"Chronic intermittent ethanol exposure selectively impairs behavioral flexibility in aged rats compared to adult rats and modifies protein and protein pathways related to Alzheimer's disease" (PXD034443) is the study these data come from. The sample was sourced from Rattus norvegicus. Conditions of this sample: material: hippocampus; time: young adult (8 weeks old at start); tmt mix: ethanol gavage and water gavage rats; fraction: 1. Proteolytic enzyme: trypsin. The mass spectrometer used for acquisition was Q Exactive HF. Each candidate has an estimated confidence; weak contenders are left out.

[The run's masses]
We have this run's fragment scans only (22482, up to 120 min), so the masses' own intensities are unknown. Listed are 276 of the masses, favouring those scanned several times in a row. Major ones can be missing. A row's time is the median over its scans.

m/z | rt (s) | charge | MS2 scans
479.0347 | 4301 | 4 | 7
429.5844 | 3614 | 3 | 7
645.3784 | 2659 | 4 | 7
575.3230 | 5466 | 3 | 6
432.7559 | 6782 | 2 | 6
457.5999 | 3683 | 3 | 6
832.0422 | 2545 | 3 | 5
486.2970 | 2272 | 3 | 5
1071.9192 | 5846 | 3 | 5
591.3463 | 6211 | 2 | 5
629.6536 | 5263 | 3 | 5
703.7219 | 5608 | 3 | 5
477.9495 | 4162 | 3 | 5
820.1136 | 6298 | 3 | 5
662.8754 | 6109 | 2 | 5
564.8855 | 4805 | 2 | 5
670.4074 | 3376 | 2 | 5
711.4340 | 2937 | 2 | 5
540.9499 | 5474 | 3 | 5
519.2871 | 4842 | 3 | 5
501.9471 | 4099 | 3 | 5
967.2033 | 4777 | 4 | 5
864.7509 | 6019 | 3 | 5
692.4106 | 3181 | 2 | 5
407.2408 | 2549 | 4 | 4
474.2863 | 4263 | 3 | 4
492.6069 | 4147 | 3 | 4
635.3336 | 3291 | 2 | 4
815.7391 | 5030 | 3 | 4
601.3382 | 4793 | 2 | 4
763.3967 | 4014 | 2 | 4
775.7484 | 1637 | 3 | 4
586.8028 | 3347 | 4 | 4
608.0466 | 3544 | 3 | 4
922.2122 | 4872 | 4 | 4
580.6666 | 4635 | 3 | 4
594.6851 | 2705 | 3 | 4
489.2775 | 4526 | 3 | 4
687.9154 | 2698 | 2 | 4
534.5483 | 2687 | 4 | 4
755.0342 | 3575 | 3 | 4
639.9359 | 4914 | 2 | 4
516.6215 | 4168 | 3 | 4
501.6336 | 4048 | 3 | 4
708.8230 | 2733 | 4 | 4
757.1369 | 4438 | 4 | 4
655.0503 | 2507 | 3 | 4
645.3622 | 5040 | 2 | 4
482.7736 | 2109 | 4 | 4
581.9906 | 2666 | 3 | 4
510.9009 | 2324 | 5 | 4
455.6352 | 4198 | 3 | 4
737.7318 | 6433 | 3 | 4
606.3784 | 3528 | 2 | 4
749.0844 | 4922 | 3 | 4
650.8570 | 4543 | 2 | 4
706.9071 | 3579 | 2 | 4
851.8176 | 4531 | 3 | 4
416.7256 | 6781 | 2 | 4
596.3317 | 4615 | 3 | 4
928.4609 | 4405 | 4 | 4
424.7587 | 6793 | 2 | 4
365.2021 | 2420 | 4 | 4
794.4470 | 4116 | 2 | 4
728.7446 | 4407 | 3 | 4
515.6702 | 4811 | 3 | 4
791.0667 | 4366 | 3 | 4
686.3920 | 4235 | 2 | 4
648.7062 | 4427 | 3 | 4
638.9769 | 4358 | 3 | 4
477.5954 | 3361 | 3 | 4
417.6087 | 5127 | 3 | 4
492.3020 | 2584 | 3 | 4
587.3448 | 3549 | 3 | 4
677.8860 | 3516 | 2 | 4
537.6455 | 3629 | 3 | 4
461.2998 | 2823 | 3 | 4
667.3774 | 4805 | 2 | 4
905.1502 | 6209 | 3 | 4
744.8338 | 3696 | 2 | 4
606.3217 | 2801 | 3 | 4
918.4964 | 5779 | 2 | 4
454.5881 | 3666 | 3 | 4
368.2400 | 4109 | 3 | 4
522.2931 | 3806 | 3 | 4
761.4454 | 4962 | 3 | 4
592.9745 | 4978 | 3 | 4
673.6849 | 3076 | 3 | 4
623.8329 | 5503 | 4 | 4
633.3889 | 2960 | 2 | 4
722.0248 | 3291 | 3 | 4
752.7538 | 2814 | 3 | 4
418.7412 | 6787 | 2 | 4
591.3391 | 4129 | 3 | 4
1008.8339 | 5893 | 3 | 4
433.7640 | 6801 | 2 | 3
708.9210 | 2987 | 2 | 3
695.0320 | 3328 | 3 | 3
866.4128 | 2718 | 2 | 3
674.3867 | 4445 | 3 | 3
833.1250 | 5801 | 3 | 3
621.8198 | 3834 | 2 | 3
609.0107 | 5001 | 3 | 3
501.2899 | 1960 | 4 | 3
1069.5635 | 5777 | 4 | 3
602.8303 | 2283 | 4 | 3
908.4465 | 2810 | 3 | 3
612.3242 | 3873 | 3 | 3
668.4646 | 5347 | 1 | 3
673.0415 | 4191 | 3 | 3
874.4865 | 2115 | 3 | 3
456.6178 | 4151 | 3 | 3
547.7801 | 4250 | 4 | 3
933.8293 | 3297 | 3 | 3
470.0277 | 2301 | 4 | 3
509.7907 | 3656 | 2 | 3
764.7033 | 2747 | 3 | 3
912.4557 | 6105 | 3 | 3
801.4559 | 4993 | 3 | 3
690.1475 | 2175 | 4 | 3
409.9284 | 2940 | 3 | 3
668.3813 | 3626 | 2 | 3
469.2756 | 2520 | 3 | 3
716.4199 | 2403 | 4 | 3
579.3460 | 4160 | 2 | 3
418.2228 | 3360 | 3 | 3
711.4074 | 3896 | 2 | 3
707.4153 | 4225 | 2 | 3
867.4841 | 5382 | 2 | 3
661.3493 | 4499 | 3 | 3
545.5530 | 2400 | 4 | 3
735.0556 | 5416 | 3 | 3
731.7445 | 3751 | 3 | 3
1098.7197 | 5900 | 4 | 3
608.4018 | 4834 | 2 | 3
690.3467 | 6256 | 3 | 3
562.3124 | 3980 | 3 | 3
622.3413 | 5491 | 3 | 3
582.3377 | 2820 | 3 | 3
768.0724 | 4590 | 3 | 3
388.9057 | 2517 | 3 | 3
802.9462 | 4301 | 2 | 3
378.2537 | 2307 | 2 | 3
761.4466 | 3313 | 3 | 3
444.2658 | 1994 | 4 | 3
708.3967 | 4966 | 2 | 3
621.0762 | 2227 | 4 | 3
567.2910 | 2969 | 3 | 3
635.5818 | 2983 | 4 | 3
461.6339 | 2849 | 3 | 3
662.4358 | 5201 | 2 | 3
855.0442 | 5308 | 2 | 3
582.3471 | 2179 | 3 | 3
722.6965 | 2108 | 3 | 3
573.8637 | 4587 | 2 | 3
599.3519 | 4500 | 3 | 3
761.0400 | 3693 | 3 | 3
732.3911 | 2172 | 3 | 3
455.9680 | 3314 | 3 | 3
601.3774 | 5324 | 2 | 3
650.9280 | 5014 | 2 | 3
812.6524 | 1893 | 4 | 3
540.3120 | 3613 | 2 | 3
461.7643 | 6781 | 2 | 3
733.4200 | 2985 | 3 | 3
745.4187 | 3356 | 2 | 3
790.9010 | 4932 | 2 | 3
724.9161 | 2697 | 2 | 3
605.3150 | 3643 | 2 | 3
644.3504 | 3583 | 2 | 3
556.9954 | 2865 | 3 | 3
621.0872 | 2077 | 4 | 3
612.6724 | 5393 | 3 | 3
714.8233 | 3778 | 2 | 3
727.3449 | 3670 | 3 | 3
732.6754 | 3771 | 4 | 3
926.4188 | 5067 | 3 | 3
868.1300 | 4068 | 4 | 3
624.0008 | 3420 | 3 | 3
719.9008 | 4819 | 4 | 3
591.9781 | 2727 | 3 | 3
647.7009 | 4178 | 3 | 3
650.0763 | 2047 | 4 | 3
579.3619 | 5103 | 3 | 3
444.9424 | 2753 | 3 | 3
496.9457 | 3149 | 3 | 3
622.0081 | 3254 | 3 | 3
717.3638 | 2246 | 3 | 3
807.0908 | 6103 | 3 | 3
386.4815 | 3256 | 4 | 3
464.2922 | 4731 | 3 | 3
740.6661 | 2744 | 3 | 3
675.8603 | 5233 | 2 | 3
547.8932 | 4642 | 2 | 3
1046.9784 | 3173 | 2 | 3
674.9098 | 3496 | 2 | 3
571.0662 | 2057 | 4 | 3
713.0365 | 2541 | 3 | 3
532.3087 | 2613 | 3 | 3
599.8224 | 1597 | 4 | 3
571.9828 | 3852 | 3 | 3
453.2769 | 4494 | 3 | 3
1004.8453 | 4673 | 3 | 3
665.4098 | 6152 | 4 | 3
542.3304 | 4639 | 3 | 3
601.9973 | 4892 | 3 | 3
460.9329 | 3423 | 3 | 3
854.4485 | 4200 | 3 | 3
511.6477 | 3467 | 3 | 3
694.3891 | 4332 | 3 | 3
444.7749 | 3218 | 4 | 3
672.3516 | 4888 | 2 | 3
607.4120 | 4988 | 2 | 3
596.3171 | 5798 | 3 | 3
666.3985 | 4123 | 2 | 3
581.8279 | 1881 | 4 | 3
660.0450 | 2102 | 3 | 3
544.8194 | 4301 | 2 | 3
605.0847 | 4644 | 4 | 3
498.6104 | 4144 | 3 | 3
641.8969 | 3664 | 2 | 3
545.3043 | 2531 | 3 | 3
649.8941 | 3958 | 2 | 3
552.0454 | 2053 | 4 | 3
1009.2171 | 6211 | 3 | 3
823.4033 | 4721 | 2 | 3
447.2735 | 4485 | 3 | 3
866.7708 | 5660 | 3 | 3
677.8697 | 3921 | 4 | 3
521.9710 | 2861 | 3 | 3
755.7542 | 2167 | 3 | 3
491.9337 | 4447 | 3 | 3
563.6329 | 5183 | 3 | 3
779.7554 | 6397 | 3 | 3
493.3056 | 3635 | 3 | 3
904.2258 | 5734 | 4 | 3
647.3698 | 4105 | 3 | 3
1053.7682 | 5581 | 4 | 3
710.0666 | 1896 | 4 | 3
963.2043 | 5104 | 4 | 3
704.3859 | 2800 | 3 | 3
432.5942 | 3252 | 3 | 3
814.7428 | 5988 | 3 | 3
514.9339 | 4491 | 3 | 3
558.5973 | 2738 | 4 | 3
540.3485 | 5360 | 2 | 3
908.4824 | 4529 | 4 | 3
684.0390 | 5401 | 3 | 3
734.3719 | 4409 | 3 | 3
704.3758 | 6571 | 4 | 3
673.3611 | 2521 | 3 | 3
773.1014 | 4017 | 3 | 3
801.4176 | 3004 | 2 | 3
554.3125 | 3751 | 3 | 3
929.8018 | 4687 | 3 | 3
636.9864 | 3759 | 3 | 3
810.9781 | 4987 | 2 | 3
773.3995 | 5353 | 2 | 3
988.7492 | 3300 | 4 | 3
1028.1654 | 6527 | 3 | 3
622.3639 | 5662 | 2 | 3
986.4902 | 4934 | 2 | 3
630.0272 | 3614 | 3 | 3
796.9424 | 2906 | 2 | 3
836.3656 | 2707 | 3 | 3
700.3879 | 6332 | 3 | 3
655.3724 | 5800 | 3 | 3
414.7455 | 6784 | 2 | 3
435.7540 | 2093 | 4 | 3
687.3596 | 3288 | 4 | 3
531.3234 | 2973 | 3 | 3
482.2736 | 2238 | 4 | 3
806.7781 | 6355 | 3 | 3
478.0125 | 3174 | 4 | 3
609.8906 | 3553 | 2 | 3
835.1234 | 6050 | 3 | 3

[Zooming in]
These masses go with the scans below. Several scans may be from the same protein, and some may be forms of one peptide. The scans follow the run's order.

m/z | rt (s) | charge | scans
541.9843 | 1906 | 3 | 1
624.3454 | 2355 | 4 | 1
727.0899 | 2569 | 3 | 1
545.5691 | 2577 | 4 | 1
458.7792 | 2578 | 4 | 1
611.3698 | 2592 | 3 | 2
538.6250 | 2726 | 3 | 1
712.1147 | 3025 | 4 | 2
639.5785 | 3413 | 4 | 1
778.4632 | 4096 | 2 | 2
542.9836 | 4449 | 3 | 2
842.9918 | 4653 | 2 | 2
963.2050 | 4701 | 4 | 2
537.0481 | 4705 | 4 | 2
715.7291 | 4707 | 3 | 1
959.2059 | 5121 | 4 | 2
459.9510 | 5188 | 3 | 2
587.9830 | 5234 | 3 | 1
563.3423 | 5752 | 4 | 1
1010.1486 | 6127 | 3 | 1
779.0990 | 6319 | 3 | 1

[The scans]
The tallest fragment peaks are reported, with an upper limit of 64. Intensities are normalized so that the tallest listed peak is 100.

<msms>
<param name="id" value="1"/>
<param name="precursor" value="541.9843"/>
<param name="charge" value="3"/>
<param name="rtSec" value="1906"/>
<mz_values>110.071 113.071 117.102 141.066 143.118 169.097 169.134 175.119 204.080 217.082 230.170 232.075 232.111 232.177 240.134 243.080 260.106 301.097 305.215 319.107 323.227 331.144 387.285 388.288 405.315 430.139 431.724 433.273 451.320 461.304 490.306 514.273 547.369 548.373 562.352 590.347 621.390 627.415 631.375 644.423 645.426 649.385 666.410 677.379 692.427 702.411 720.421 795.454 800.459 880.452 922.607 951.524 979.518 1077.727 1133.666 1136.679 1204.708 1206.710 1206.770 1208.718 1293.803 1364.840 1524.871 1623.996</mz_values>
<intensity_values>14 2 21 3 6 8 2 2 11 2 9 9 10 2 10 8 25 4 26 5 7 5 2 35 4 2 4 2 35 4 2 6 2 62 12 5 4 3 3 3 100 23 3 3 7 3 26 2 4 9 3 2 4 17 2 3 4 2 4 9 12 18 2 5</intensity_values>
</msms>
Match: VC[Carbamidomethyl]ASEK[TMTpro]PPK[TMTpro], 0.99
Protein: Ubiquitin carboxyl-terminal hydrolase (Usp5, A6ILL7)
Annotation:
645.426 → y3+
548.373 → y2+
451.320 → y1+
720.421 → ASEK[TMTpro] internal
305.215 → tag ion
260.106 → b2+
649.385 → SEK[TMTpro] internal
1364.840 → y7+
1077.727 → y4+
1293.803 → y6+
562.352 → EK[TMTpro] internal
204.080 → C[Carbamidomethyl]A-CO internal
232.111 → a2+
232.075 → C[Carbamidomethyl]A internal
331.144 → b3+
319.107 → C[Carbamidomethyl]AS internal
979.518 → b6+
1206.770 → y5+
301.097 → C[Carbamidomethyl]AS-H2O internal
631.375 → SEK[TMTpro]-H2O internal
627.415 → y3-H2O+
217.082 → SE internal
1524.871 → y8+
951.524 → a6+

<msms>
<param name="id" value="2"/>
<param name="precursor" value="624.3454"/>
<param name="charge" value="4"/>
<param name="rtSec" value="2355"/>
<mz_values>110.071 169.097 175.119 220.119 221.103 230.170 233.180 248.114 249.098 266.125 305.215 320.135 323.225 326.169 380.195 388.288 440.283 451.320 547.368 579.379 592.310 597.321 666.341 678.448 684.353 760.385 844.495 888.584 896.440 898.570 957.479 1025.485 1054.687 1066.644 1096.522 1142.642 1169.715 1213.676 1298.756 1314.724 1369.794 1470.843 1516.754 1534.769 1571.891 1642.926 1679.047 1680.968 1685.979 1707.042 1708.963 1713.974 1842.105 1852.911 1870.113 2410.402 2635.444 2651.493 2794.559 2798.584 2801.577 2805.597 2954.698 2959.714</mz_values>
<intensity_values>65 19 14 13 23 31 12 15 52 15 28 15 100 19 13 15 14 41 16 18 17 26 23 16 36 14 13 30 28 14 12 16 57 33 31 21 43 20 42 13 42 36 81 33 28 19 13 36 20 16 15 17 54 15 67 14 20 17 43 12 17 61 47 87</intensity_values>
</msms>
Match: [TMTpro]-EYSPAATTAEN[Deamidated]GGGK[TMTpro]K[TMTpro], 0.99
Protein: Sodium/potassium-transporting ATPase subunit alpha-2 (Atp1a2, P06686)
Annotation:
1054.687 → y5+
1169.715 → y6+
1298.756 → y7+
1369.794 → y8+
451.320 → y1+
1470.843 → y9+
684.353 → b3+
1571.891 → y10+
305.215 → tag ion
597.321 → b2+
666.341 → b3-H2O+
1642.926 → y11+
1713.974 → y12+

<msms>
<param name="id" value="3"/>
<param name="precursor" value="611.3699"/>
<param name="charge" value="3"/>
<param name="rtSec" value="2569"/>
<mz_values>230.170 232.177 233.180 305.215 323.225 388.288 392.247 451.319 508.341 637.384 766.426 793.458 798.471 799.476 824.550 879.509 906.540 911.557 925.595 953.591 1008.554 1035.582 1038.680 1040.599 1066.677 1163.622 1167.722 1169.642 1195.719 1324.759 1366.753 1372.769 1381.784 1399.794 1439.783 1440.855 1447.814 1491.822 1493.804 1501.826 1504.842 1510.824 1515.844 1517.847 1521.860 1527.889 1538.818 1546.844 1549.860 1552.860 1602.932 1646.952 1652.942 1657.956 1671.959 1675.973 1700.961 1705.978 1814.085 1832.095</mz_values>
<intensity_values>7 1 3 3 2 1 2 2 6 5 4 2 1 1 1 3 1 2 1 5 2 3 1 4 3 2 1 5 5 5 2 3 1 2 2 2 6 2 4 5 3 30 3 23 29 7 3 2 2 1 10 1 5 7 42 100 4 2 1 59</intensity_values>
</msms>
Match: [TMTpro]-SK[TMTpro]ELEEGK[TMTpro], 0.90
Protein: Neural cell adhesion molecule 2 (Ncam2, A0ABK0LEM6)
Annotation:
1832.095 → precursor+
508.341 → y2+
637.384 → y3+
1195.719 → b5+
953.591 → b3+
1324.759 → b6+
766.426 → y4+
305.215 → tag ion
879.509 → y5+
1066.677 → b4+
1008.554 → y6+
451.319 → y1+
392.247 → b1+
1440.855 → y7+
1381.784 → b7+
1167.722 → a5+
1038.680 → a4+
824.550 → b2+
925.595 → a3+

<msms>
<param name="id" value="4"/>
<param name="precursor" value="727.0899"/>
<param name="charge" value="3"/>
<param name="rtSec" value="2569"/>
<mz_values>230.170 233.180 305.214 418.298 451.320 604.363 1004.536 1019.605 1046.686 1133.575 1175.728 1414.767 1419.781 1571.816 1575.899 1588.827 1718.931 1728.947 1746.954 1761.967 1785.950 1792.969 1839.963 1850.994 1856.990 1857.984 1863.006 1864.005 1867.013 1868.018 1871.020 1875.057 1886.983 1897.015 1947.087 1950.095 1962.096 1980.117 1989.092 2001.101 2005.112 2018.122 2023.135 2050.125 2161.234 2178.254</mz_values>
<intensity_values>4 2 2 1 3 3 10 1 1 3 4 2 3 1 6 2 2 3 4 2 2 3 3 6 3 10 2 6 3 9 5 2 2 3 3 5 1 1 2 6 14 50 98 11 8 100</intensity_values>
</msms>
Match: [TMTpro]-IADREDEYK[TMTpro]K[TMTpro], 0.90
Protein: Splicing factor 3B subunit 1 (Sf3b1, G3V7T6)
Annotation:
1004.536 → b6+
1575.899 → y7+
1175.728 → y4+
604.363 → b3+
1133.575 → b7+
451.320 → y1+
1728.947 → b9+
305.214 → tag ion
1761.967 → y9+
418.298 → b1+
1046.686 → y3+

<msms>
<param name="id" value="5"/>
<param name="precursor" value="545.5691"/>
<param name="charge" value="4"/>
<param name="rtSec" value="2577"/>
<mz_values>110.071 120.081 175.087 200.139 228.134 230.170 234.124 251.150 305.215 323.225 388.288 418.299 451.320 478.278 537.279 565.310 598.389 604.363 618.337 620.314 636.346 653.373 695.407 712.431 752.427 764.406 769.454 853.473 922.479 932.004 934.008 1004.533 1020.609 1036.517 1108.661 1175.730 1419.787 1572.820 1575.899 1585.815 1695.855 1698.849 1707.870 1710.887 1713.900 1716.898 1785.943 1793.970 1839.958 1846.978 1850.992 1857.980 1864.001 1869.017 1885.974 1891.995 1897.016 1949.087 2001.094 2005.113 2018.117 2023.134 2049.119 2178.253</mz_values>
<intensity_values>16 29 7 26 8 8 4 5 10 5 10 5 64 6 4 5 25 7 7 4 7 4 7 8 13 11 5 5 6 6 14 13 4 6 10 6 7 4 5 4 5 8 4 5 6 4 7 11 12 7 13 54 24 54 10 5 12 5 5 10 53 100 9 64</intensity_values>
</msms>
Same neutral mass as scan 4, at another charge and at about the same time. The peaks in common include scan 4's b1+, b3+, b6+, y1+, y4+ and y7+.
Match: [TMTpro]-IADREDEYK[TMTpro]K[TMTpro], 0.90
Protein: Splicing factor 3B subunit 1 (Sf3b1, G3V7T6)
Annotation:
451.320 → y1+
1004.533 → b6+
305.215 → tag ion
1419.787 → y6+
604.363 → b3+
1175.730 → y4+
1575.899 → y7+
418.299 → b1+

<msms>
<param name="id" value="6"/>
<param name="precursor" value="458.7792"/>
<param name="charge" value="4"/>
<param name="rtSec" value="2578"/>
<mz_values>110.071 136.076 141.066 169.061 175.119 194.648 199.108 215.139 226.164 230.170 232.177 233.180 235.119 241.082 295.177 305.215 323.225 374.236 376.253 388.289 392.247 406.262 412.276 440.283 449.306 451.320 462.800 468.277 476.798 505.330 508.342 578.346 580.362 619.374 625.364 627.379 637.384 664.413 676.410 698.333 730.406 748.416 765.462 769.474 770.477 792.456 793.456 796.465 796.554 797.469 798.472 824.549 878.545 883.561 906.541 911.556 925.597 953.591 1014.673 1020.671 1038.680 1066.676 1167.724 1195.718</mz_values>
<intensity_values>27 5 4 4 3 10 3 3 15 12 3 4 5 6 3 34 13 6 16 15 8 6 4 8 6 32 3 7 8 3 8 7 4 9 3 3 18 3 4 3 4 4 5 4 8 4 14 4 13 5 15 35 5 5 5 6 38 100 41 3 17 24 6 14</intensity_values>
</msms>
Same neutral mass as scan 3, in a different charge state and at about the same time. Recurring here: scan 3's b1+, b2+, b3+, b4+, b5+, y1+, y2+ and y3+.
Match: [TMTpro]-SK[TMTpro]ELEEGK[TMTpro], 0.99
Protein: Neural cell adhesion molecule 2 (Ncam2, A0ABK0LEM6)
Annotation:
953.591 → b3+
925.597 → a3+
824.549 → b2+
305.215 → tag ion
451.320 → y1+
1066.676 → b4+
637.384 → y3+
1038.680 → a4+
226.164 → y1++
1195.718 → b5+
796.554 → a2+
619.374 → y3-H2O+
508.342 → y2+
392.247 → b1+
1167.724 → a5+
748.416 → y4-H2O+

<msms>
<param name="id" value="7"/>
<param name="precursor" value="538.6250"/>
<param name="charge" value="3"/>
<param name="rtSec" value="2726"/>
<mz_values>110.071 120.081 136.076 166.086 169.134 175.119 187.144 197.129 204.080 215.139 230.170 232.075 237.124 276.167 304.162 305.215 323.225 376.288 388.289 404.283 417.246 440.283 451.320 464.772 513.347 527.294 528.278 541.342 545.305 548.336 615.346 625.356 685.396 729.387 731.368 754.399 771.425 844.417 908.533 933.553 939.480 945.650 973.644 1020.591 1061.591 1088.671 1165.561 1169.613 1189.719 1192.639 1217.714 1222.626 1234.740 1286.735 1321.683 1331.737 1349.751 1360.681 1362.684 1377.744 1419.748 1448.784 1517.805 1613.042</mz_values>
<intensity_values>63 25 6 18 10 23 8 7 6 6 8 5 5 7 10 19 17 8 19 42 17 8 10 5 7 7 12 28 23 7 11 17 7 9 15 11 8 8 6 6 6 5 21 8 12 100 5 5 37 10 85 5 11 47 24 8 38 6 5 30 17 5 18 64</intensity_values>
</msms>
Match: [TMTpro]-VHK[TMTpro]DEC[Carbamidomethyl]AF, 0.99
Protein: Ubiquitin carboxyl-terminal hydrolase (Usp5, A6ILL7)
Annotation:
1088.671 → b4+
1217.714 → b5+
110.071 → H immonium
404.283 → b1+
1349.751 → a6+
1189.719 → a5+
1377.744 → b6+
541.342 → b2+
120.081 → F immonium
973.644 → b3+
305.215 → tag ion
166.086 → y1+
376.288 → a1+
513.347 → a2+
685.396 → HK[TMTpro]D internal
237.124 → y2+
945.650 → a3+
1448.784 → b7+

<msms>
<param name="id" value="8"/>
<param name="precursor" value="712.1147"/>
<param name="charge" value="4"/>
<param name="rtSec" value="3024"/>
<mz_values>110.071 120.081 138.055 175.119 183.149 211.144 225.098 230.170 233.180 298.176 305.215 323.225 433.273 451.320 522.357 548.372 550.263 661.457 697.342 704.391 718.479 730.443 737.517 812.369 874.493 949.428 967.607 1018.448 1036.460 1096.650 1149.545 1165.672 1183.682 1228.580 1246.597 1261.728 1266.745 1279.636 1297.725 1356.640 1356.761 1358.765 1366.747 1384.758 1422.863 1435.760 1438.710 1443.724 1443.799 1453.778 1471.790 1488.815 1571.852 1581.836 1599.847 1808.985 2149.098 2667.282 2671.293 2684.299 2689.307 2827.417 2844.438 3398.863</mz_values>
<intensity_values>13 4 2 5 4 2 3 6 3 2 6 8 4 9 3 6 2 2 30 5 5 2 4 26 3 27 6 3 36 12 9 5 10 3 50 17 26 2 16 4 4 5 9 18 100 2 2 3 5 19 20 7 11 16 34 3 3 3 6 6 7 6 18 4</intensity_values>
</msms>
Match: [TMTpro]-K[TMTpro]TEESNSSQPLSHDGGFFNR, 0.99
Protein: G kinase-anchoring protein 1 (Gkap1, Q5XIG5)
Annotation:
1246.597 → y11+
1036.460 → y9+
1599.847 → b9+
697.342 → y6+
949.428 → y8+
812.369 → y7+
1471.790 → b8+
1453.778 → b8-H2O+
1384.758 → b7+
1297.725 → b6+
1581.836 → b9-H2O+
110.071 → H immonium
1096.650 → b4+
1571.852 → a9+
1183.682 → b5+
1366.747 → b7-H2O+
1149.545 → y10+
967.607 → b3+
305.215 → tag ion
175.119 → y1+
1165.672 → b5-H2O+
1443.799 → a8+
1356.640 → y12-H2O+
183.149 → PL-CO internal
1356.761 → a7+
737.517 → b1+
120.081 → F immonium
1228.580 → y11-H2O+
225.098 → SH internal
1018.448 → y9-H2O+
2149.098 → b14+
298.176 → PLS internal
211.144 → PL internal
550.263 → PLSHD internal

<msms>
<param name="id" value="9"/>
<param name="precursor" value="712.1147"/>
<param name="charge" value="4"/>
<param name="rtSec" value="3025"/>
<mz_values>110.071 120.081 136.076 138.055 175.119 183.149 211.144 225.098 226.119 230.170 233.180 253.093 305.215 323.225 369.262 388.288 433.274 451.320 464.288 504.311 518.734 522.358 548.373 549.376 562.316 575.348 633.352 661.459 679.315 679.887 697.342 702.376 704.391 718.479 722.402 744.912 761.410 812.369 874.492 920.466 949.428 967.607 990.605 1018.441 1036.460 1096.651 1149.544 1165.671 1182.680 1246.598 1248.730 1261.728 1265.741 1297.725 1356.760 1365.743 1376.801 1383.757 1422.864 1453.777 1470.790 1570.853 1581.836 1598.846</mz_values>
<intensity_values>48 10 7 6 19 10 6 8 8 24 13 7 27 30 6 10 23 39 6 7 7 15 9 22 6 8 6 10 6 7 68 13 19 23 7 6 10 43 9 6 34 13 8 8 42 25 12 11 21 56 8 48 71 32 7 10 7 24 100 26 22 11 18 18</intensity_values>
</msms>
Same precursor as scan 8 and at about the same time. Recurring here: scan 8's b6+, y1+, y6+, y7+, y8+, y9+, y10+ and y11+.
Match: [TMTpro]-K[TMTpro]TEESNSSQPLSHDGGFFNR, 0.99
Protein: G kinase-anchoring protein 1 (Gkap1, Q5XIG5)
Annotation:
697.342 → y6+
1246.598 → y11+
110.071 → H immonium
812.369 → y7+
1036.460 → y9+
949.428 → y8+
1297.725 → b6+
305.215 → tag ion
1453.777 → b8-H2O+
1096.651 → b4+
175.119 → y1+
1581.836 → b9-H2O+
967.607 → b3+
1149.544 → y10+
1165.671 → b5-H2O+
120.081 → F immonium
1018.441 → y9-H2O+
518.734 → y9++
369.262 → b1++
679.315 → y12-NH3++
Probable co-eluting peptide: [TMTpro]-QAAEGPLK[TMTpro] (2+, m/z 711.43): y1+ 451.320, b2+ 504.311, b3+ 575.348, y3+ 661.459, b4+ 704.391, y4+ 718.479, b5+ 761.410

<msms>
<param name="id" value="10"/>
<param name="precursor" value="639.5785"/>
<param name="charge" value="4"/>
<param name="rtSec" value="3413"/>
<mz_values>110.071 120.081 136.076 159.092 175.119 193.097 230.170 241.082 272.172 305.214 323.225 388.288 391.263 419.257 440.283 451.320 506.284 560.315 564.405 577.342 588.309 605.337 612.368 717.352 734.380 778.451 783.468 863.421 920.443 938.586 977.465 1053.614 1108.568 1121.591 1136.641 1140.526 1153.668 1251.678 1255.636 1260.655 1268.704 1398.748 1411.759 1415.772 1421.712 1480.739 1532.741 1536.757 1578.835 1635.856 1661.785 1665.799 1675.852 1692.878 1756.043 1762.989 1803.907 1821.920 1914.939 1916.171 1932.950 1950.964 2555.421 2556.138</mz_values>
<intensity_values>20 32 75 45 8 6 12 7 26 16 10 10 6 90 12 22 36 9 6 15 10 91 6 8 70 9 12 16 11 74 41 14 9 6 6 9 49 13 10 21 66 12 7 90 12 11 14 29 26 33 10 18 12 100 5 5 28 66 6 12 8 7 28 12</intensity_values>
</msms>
Match: [TMTpro]-NWEEGGYFNTDK[TMTpro]PHPR, 0.99
Protein: Fatty acid CoA ligase Acsl3 (Acsl3, Q63151)
Annotation:
1692.878 → y12+
605.337 → b2+
1415.772 → y9+
419.257 → b1+
136.076 → Y immonium
938.586 → y5+
734.380 → b3+
1268.704 → y8+
1821.920 → y13+
159.092 → W immonium
977.465 → b6+
506.284 → y4+
1635.856 → y11+
120.081 → F immonium
1803.907 → y13-H2O+
272.172 → y2+
1578.835 → y10+
110.071 → H immonium
863.421 → b4+
305.214 → tag ion
577.342 → a2+
1053.614 → y6+
1251.678 → y8-NH3+
1675.852 → y12-NH3+
1398.748 → y9-NH3+
920.443 → b5+
588.309 → b2-NH3+
1140.526 → b7+
717.352 → b3-NH3+
1932.950 → y14-H2O+
175.119 → y1+
1950.964 → y14+
1136.641 → y7-H2O+
391.263 → a1+

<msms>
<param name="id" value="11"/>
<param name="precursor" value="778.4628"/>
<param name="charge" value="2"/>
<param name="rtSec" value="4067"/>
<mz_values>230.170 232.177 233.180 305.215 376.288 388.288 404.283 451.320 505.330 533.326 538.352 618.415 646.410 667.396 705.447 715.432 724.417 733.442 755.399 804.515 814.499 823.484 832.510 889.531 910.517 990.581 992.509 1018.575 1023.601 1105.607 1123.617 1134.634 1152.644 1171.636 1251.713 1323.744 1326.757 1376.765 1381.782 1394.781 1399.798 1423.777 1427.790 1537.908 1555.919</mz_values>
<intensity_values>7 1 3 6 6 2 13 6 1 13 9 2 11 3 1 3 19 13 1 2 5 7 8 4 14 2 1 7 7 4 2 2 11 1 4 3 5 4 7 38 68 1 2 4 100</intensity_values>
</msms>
Match: [TMTpro]-VELSVGESK[TMTpro], 0.99
Protein: Neural cell adhesion molecule 2 (Ncam2, A0ABK0LEM6)
Annotation:
1555.919 → precursor+
724.417 → y4+
910.517 → y6+
533.326 → b2+
733.442 → b4+
404.283 → b1+
1152.644 → y8+
646.410 → b3+
538.352 → y2+
832.510 → b5+
823.484 → y5+
1018.575 → b7+
1023.601 → y7+
305.215 → tag ion
451.320 → y1+
376.288 → a1+
814.499 → b5-H2O+
889.531 → b6+
1105.607 → b8+
667.396 → y3+
715.432 → b4-H2O+
618.415 → a3+
1134.634 → y8-H2O+
804.515 → a5+
990.581 → a7+
505.330 → a2+
705.447 → a4+

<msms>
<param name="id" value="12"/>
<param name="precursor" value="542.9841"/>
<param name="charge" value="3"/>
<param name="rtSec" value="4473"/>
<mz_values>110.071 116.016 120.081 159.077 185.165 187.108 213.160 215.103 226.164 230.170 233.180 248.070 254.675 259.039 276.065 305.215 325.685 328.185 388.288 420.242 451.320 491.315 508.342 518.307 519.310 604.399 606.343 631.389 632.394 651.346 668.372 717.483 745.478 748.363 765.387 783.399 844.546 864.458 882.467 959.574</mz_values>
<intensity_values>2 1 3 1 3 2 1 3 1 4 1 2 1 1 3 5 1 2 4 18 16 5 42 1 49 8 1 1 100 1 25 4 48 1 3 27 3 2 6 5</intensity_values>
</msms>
Match: [TMTpro]-DVIIVDC[Carbamidomethyl]GK[TMTpro], 0.99
Protein: Peptidyl-prolyl cis-trans isomerase B (Ppib, P24368)
Annotation:
632.394 → b3+
519.310 → b2+
745.478 → b4+
508.342 → y2+
783.399 → y4+
668.372 → y3+
420.242 → b1+
451.320 → y1+
604.399 → a3+
882.467 → y5+
959.574 → b6+
305.215 → tag ion
491.315 → a2+
717.483 → a4+
844.546 → b5+
765.387 → y4-H2O+
185.165 → VI-CO internal
276.065 → DC[Carbamidomethyl] internal
215.103 → VD internal
328.185 → IVD internal
864.458 → y5-H2O+
248.070 → DC[Carbamidomethyl]-CO internal
187.108 → VD-CO internal
651.346 → y3-NH3+
213.160 → VI internal
226.164 → y1++
254.675 → y2++

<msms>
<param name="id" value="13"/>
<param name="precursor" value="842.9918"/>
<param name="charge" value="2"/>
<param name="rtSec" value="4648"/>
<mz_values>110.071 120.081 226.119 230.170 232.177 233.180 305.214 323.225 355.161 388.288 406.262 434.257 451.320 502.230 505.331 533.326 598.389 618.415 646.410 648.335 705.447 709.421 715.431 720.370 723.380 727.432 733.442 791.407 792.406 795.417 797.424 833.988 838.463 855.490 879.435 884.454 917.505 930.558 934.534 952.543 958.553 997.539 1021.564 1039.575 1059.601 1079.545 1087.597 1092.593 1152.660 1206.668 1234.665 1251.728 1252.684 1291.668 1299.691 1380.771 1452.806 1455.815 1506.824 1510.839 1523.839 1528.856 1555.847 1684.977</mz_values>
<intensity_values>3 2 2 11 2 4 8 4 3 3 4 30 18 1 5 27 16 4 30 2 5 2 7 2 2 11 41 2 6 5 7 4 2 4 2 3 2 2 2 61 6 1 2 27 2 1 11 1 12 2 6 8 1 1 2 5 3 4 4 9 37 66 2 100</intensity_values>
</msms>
Match: [TMTpro]-EVLSPQEFK[TMTpro], 0.99
Protein: Neural cell adhesion molecule 2 (Ncam2, A0ABK0LEM6)
Annotation:
1684.977 → precursor+
952.543 → y5+
733.442 → b4+
646.410 → b3+
434.257 → b1+
1039.575 → y6+
533.326 → b2+
451.320 → y1+
598.389 → y2+
1152.660 → y7+
1087.597 → b7+
727.432 → y3+
305.214 → tag ion
1251.728 → y8+
715.431 → b4-H2O+
1234.665 → b8+
958.553 → b6+
505.331 → a2+
705.447 → a4+
406.262 → a1+
833.988 → precursor-H2O++
618.415 → a3+
855.490 → y4+
355.161 → PQE internal
226.119 → PQ internal
838.463 → y4-NH3+
1021.564 → y6-H2O+
709.421 → y3-H2O+
1059.601 → a7+
1206.668 → a8+
934.534 → y5-H2O+
930.558 → a6+
120.081 → F immonium
502.230 → PQEF internal

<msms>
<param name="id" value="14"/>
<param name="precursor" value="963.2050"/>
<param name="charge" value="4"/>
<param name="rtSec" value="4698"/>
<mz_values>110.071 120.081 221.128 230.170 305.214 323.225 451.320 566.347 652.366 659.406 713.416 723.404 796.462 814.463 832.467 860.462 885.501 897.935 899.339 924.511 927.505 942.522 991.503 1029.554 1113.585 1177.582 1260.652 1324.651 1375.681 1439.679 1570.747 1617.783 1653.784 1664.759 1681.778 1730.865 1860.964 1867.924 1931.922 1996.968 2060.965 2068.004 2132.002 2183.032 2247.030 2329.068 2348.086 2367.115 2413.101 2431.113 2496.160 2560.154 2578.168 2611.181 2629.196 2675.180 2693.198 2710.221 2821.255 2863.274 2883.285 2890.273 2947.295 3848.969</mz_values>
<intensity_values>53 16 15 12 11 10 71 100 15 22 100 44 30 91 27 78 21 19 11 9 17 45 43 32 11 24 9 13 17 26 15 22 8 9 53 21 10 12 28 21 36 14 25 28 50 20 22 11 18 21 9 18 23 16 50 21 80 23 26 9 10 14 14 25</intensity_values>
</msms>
Match: [TMTpro]-M[Oxidation]TVAHMWFDNQIHEADTTEDQSGATFDK[TMTpro], 0.99
Protein: Sodium/potassium-transporting ATPase subunit alpha-2 (Atp1a2, P06686)
Annotation:
566.347 → y2+
713.416 → y3+
814.463 → y4+
2693.198 → b20+
860.462 → b5+
451.320 → y1+
1681.778 → b11+
110.071 → H immonium
2629.196 → b20-CH4SO+
2247.030 → b16+
942.522 → y6+
723.404 → b4+
991.503 → b6+
2060.965 → b14+
1029.554 → y7+
796.462 → b5-CH4SO+
1931.922 → b13+
2183.032 → b16-CH4SO+
832.467 → a5+
1439.679 → b9+
2821.255 → b21+
2132.002 → b15+
1177.582 → b7+
2578.168 → b19+
1617.783 → b11-CH4SO+
2348.086 → b17+
659.406 → b4-CH4SO+
885.501 → y5+
2675.180 → b20-H2O+
1996.968 → b14-CH4SO+
2431.113 → b18-H2O+
1730.865 → b12-CH4SO+
897.935 → b12++
2560.154 → b19-H2O+
1375.681 → b9-CH4SO+
927.505 → b6-CH4SO+
120.081 → F immonium
652.366 → b3+
2068.004 → b15-CH4SO+
2890.273 → b22-H2O+
2947.295 → b23-H2O+
1324.651 → b8+
1867.924 → b13-CH4SO+
1113.585 → b7-CH4SO+
305.214 → tag ion
1260.652 → b8-CH4SO+
924.511 → y6-H2O+
1664.759 → b11-NH3+
1653.784 → a11+

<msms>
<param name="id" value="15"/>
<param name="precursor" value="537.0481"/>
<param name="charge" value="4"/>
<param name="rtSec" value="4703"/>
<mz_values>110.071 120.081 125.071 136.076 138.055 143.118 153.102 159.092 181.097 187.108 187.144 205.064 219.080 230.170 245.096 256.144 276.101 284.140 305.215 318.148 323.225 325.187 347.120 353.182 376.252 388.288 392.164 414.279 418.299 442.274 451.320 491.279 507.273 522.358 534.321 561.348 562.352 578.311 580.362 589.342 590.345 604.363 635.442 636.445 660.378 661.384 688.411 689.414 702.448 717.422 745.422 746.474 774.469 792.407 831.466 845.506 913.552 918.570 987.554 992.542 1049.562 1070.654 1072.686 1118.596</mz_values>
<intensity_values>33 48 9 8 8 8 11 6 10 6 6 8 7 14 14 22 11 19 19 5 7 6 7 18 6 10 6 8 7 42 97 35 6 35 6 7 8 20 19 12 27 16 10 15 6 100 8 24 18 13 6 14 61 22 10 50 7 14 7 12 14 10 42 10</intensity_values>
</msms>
Match: [TMTpro]-ADIGIAM[Oxidation]GISGSDVSK[TMTpro], 0.99
Protein: Sodium/potassium-transporting ATPase subunit alpha-2 (Atp1a2, P06686)
Annotation:
661.384 → b4+
451.320 → y1+
774.469 → b5+
845.506 → b6+
491.279 → b2+
305.215 → tag ion
604.363 → b3+
1049.562 → b8+
746.474 → a5+
992.542 → b7+
276.101 → AM[Oxidation]G internal
347.120 → SGSD internal
376.252 → b1+
318.148 → M[Oxidation]GI internal

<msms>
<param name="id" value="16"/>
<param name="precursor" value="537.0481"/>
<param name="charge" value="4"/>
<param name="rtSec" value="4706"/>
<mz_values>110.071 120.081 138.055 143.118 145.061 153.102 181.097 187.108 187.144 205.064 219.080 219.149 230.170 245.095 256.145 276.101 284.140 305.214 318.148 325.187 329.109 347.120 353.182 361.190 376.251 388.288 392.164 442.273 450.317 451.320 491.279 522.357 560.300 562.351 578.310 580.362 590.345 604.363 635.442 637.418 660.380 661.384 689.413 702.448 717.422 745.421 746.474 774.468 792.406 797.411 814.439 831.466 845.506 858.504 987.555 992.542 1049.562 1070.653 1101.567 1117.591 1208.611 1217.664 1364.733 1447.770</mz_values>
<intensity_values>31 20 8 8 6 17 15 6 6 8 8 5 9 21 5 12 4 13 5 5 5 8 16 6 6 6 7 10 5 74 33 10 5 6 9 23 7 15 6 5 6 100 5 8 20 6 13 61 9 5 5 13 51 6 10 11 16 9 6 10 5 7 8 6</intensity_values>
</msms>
Same precursor as scan 15 and at about the same time. The peaks in common include that scan's b2+, b3+, b4+, b5+, b6+, b7+, b8+ and y1+.
Match: [TMTpro]-ADIGIAM[Oxidation]GISGSDVSK[TMTpro], 0.99
Protein: Sodium/potassium-transporting ATPase subunit alpha-2 (Atp1a2, P06686)
Annotation:
661.384 → b4+
451.320 → y1+
774.468 → b5+
845.506 → b6+
491.279 → b2+
1049.562 → b8+
604.363 → b3+
746.474 → a5+
305.214 → tag ion
276.101 → AM[Oxidation]G internal
992.542 → b7+
205.064 → M[Oxidation]G internal
219.080 → AM[Oxidation] internal
347.120 → SGSD internal
187.108 → VS internal
376.251 → b1+
145.061 → SG internal
318.148 → M[Oxidation]GI internal
637.418 → y3+

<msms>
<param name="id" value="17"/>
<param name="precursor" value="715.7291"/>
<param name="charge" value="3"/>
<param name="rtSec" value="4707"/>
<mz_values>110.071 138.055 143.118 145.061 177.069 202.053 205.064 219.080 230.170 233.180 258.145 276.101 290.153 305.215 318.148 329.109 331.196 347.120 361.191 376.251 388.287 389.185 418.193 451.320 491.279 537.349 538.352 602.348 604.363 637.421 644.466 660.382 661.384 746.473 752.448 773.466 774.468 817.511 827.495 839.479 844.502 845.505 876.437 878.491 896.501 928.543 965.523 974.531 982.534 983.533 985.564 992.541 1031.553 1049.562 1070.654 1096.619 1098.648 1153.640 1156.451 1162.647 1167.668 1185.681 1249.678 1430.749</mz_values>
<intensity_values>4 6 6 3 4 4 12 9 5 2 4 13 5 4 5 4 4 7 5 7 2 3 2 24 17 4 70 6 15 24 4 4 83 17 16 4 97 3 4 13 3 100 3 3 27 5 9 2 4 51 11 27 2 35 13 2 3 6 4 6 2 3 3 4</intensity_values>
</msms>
The same neutral mass as scan 15, at another charge and at about the same time. The peaks in common include scan 15's b2+, b3+, b4+, b5+, b6+, b7+, b8+ and y1+.
Match: [TMTpro]-ADIGIAM[Oxidation]GISGSDVSK[TMTpro], 0.99
Protein: Sodium/potassium-transporting ATPase subunit alpha-2 (Atp1a2, P06686)
Annotation:
845.505 → b6+
774.468 → b5+
661.384 → b4+
538.352 → y2+
983.533 → y7+
1049.562 → b8+
896.501 → y6+
992.541 → b7+
637.421 → y3+
451.320 → y1+
746.473 → a5+
491.279 → b2+
752.448 → y4+
604.363 → b3+
276.101 → AM[Oxidation]G internal
839.479 → y5+
205.064 → M[Oxidation]G internal
985.564 → b8-CH4SO+
219.080 → AM[Oxidation] internal
965.523 → y7-H2O+
376.251 → b1+
347.120 → SGSD internal
1162.647 → b9+
1153.640 → y9+
928.543 → b7-CH4SO+
318.148 → M[Oxidation]GI internal
305.215 → tag ion
177.069 → M[Oxidation]G-CO internal
258.145 → GIS internal
827.495 → b6-H2O+
1098.648 → b9-CH4SO+
878.491 → y6-H2O+
1185.681 → b10-CH4SO+
389.185 → GIAM[Oxidation] internal
145.061 → SG internal
817.511 → a6+
1249.678 → b10+
1031.553 → b8-H2O+
974.531 → b7-H2O+
1096.619 → y8+

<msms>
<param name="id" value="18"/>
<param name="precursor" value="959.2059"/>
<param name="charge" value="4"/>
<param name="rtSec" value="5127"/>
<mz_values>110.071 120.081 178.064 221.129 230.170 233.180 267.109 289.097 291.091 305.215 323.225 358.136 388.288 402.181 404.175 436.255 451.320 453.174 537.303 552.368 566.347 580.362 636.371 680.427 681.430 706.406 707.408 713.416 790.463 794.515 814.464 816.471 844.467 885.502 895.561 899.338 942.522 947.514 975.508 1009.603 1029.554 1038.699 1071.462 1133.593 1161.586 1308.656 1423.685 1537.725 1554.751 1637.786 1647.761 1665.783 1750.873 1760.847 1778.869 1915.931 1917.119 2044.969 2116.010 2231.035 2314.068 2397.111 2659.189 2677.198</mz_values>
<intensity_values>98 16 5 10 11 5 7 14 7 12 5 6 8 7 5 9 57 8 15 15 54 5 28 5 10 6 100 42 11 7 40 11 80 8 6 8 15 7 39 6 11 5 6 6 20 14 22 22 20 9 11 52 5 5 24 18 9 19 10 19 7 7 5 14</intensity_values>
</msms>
Compared with scan 14, this peptide measures about 16.00 Da lighter. The peaks in common include that scan's y1+, y2+, y3+, y4+, y5+, y6+ and y7+. Moved by the same mass: that scan's b3+ to 636.371, b4+ to 707.408, b5+ to 844.467, b6+ to 975.508, b7+ to 1161.586.
Match: [TMTpro]-MTVAHMWFDNQIHEADTTEDQSGATFDK[TMTpro], 0.99
Protein: Sodium/potassium-transporting ATPase subunit alpha-2 (Atp1a2, P06686)
Annotation:
707.408 → b4+
110.071 → H immonium
844.467 → b5+
451.320 → y1+
566.347 → y2+
1665.783 → b11+
713.416 → y3+
814.464 → y4+
975.508 → b6+
636.371 → b3+
1778.869 → b12+
1537.725 → b10+
1423.685 → b9+
1161.586 → b7+
2044.969 → b14+
2231.035 → b16+
1915.931 → b13+
120.081 → F immonium
942.522 → y6+
537.303 → b2+
1308.656 → b8+
2677.198 → b20+
305.215 → tag ion
1029.554 → y7+
1647.761 → b11-H2O+
816.471 → a5+
2116.010 → b15+
1637.786 → a11+
436.255 → b1+
885.502 → y5+
453.174 → HEAD internal
2314.068 → b17-H2O+
267.109 → HE internal
947.514 → a6+
358.136 → DNQ internal
1133.593 → a7+
2659.189 → b20-H2O+
1760.847 → b12-H2O+
1750.873 → a12+

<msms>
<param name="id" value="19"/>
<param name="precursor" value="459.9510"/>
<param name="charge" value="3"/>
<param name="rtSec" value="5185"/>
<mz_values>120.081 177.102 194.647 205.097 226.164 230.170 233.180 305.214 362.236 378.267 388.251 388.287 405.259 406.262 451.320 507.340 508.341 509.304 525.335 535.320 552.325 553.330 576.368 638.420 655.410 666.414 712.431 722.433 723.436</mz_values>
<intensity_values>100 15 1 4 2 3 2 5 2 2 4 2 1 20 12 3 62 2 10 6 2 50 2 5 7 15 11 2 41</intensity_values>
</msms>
Match: [TMTpro]-TFLGFGK[TMTpro], 0.99
Protein: Ubiquitin carboxyl-terminal hydrolase (Usp5, A6ILL7)
Annotation:
120.081 → F immonium
508.341 → y2+
553.330 → b2+
723.436 → b4+
406.262 → b1+
666.414 → b3+
177.102 → GF-CO internal
451.320 → y1+
712.431 → y4+
525.335 → a2+
655.410 → y3+
535.320 → b2-H2O+
638.420 → a3+
305.214 → tag ion
205.097 → GF internal
226.164 → y1++
378.267 → a1+

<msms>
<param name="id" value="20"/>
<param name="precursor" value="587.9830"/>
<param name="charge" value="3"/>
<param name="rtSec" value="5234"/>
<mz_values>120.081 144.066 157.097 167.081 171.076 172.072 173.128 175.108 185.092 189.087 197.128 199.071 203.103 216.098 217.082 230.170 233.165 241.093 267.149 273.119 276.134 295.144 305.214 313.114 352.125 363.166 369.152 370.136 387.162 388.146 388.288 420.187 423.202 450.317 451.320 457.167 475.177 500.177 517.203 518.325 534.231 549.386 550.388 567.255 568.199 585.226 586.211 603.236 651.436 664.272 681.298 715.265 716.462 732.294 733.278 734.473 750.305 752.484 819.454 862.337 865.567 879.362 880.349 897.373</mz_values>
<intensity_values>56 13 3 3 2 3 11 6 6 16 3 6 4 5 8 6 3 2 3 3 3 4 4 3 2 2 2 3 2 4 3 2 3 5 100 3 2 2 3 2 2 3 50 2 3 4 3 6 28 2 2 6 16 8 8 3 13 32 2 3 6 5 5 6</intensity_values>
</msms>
Match: DTNGSQFFITTVK[TMTpro], 0.99
Protein: Peptidyl-prolyl cis-trans isomerase B (Ppib, P24368)
Annotation:
451.320 → y1+
120.081 → F immonium
550.388 → y2+
752.484 → y4+
651.436 → y3+
189.087 → a2+
750.305 → b7+
217.082 → b2+
732.294 → b7-H2O+
733.278 → b7-NH3+
897.373 → b8+
185.092 → TT-H2O internal
199.071 → b2-H2O+
175.108 → TT-CO internal
865.567 → y5+
603.236 → b6+
880.349 → b8-NH3+
879.362 → b8-H2O+
216.098 → TN internal
585.226 → b6-H2O+
203.103 → TT internal
295.144 → FF internal
305.214 → tag ion
388.146 → b4+
172.072 → NG internal
370.136 → b4-H2O+
267.149 → FF-CO internal
273.119 → TNG internal
586.211 → b6-NH3+
276.134 → QF internal
734.473 → y4-H2O+
423.202 → QFF internal
313.114 → b3-H2O+
457.167 → b5-H2O+
387.162 → NGSQ internal
475.177 → b5+
363.166 → SQF internal
420.187 → GSQF internal

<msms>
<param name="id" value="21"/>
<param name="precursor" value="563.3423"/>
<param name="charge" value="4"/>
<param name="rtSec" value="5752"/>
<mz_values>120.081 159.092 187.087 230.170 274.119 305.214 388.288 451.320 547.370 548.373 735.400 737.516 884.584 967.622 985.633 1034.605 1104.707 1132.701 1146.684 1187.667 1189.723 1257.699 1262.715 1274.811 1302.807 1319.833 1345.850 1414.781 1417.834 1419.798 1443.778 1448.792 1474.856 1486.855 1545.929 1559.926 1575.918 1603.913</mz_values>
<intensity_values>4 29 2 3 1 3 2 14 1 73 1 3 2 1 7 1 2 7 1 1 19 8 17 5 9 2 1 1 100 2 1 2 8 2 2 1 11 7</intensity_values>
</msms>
Match: [TMTpro]-K[TMTpro]FTFGLDWVPK[TMTpro], 0.99
Protein: Ubiquitin carboxyl-terminal hydrolase (Usp5, A6ILL7)
Annotation:
1417.834 → b7+
548.373 → y2+
159.092 → W immonium
1189.723 → b5+
451.320 → y1+
1575.918 → a8+
1302.807 → b6+
985.633 → b3+
1132.701 → b4+
1603.913 → b8+
1274.811 → a6+
120.081 → F immonium
305.214 → tag ion
737.516 → b1+
884.584 → b2+
1104.707 → a4+
967.622 → b3-H2O+

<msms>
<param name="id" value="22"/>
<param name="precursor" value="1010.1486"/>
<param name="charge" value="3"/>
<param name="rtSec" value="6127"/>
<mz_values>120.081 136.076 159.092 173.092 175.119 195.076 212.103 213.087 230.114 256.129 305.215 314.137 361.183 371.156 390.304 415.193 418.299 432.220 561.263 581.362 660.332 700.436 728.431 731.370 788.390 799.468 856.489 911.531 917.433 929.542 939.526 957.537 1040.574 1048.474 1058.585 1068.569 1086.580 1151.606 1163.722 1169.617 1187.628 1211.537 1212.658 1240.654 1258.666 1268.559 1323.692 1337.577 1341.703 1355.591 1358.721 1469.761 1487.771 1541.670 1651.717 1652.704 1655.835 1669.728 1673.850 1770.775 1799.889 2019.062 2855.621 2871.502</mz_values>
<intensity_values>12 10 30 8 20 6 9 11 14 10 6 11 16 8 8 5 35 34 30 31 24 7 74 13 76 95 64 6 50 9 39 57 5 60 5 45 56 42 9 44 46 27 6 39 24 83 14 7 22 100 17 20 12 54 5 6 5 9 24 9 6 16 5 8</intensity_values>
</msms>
Match: [TMTpro]-IYFAGTETATQWSGYMEGAVEAGER, 0.99
Protein: Amine oxidase [flavin-containing] A (Maoa, P21396)
Annotation:
1355.591 → y13+
799.468 → b4+
1268.559 → y12+
788.390 → y8+
728.431 → b3+
856.489 → b5+
1048.474 → y10+
957.537 → b6+
1086.580 → b7+
1541.670 → y14+
917.433 → y9+
1187.628 → b8+
1068.569 → b7-H2O+
1169.617 → b8-H2O+
1240.654 → b9-H2O+
939.526 → b6-H2O+
418.299 → b1+
432.220 → y4+
581.362 → b2+
159.092 → W immonium
561.263 → y5+
1211.537 → y11+
1673.850 → b12+
1258.666 → b9+
660.332 → y6+
1341.703 → b10-H2O+
175.119 → y1+
1469.761 → b11-H2O+
361.183 → y3+
230.114 → TQ internal
731.370 → y7+
120.081 → F immonium
1487.771 → b11+
136.076 → Y immonium
929.542 → a6+
1669.728 → y15+
212.103 → TQ-H2O internal
1770.775 → y16+
390.304 → a1+
173.092 → TA internal
700.436 → a3+
1337.577 → y13-H2O+
1652.704 → y15-NH3+
305.215 → tag ion
1799.889 → b14-H2O+
1651.717 → y15-H2O+
415.193 → y4-NH3+
1058.585 → a7+
1655.835 → b12-H2O+

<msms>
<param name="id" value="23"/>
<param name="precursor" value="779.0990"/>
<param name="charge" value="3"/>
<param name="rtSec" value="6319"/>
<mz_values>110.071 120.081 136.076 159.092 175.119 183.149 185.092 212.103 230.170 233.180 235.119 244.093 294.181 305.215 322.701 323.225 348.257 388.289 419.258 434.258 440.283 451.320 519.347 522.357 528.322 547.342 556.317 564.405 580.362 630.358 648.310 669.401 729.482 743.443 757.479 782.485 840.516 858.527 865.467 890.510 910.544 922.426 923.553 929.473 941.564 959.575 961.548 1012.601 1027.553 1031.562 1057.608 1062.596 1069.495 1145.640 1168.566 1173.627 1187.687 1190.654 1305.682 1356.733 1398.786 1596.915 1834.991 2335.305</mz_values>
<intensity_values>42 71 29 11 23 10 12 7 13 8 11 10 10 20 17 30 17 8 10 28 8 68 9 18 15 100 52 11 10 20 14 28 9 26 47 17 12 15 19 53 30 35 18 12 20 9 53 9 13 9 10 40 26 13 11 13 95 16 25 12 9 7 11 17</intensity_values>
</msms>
Match: [TMTpro]-EIPLTTADQTAFLNEVLR, 0.99
Protein: SZT2 subunit of KICSTOR complex (Szt2, D3ZUQ8)
Annotation:
547.342 → b2+
120.081 → F immonium
890.510 → y7+
961.548 → y8+
757.479 → b4+
1062.596 → y9+
434.258 → b1+
743.443 → y6+
1305.682 → y11+
175.119 → y1+
305.215 → tag ion
630.358 → y5+
941.564 → b6-H2O+
1190.654 → y10+
858.527 → b5+
1173.627 → y10-NH3+
1145.640 → b8+
840.516 → b5-H2O+
1356.733 → b10-H2O+
244.093 → DQ internal
959.575 → b6+
519.347 → a2+
1012.601 → b7-H2O+
729.482 → a4+

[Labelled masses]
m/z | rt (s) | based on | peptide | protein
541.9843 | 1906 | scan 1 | VC[Carbamidomethyl]ASEK[TMTpro]PPK[TMTpro] | Usp5
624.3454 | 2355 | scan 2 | [TMTpro]-EYSPAATTAEN[Deamidated]GGGK[TMTpro]K[TMTpro] | Atp1a2
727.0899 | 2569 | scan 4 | [TMTpro]-IADREDEYK[TMTpro]K[TMTpro] | Sf3b1
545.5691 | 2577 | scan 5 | [TMTpro]-IADREDEYK[TMTpro]K[TMTpro] | Sf3b1
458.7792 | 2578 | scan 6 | [TMTpro]-SK[TMTpro]ELEEGK[TMTpro] | Ncam2
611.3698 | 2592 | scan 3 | [TMTpro]-SK[TMTpro]ELEEGK[TMTpro] | Ncam2
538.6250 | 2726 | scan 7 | [TMTpro]-VHK[TMTpro]DEC[Carbamidomethyl]AF | Usp5
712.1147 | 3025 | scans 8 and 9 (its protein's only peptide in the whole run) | [TMTpro]-K[TMTpro]TEESNSSQPLSHDGGFFNR | Gkap1 (rests on one peptide)
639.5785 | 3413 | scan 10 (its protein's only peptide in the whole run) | [TMTpro]-NWEEGGYFNTDK[TMTpro]PHPR | Acsl3 (rests on one peptide)
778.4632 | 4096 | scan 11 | [TMTpro]-VELSVGESK[TMTpro] | Ncam2
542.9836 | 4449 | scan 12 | [TMTpro]-DVIIVDC[Carbamidomethyl]GK[TMTpro] | Ppib
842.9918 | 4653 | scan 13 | [TMTpro]-EVLSPQEFK[TMTpro] | Ncam2
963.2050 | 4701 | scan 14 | [TMTpro]-M[Oxidation]TVAHMWFDNQIHEADTTEDQSGATFDK[TMTpro] | Atp1a2
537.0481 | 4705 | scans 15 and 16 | [TMTpro]-ADIGIAM[Oxidation]GISGSDVSK[TMTpro] | Atp1a2
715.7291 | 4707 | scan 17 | [TMTpro]-ADIGIAM[Oxidation]GISGSDVSK[TMTpro] | Atp1a2
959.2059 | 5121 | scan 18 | [TMTpro]-MTVAHMWFDNQIHEADTTEDQSGATFDK[TMTpro] | Atp1a2
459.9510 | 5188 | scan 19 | [TMTpro]-TFLGFGK[TMTpro] | Usp5
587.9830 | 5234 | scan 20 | DTNGSQFFITTVK[TMTpro] | Ppib
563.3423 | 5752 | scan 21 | [TMTpro]-K[TMTpro]FTFGLDWVPK[TMTpro] | Usp5
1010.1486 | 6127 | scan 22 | [TMTpro]-IYFAGTETATQWSGYMEGAVEAGER | Maoa
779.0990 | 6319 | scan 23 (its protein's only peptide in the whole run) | [TMTpro]-EIPLTTADQTAFLNEVLR | Szt2 (rests on one peptide)

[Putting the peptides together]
- Scans 1, 7, 19 and 21: 4 peptides of Ubiquitin carboxyl-terminal hydrolase (Usp5, A6ILL7). These scans cover residues 25-32, 49-55, 575-585 and 837-845 of its 858 residues.
- Scans 2, 14, 15, 16, 17 and 18: 3 peptides of Sodium/potassium-transporting ATPase subunit alpha-2 (Atp1a2, P06686). These scans cover residues 8-23, 384-411 and 725-740 of its 1020 residues.
- Scans 3, 6, 11 and 13: 3 peptides of Neural cell adhesion molecule 2 (Ncam2, A0ABK0LEM6). These scans cover residues 30-38, 119-127 and 750-757 of its 837 residues.
- Scans 12 and 20: 2 peptides of Peptidyl-prolyl cis-trans isomerase B (Ppib, P24368). These scans cover residues 146-158 and 196-204 of its 216 residues.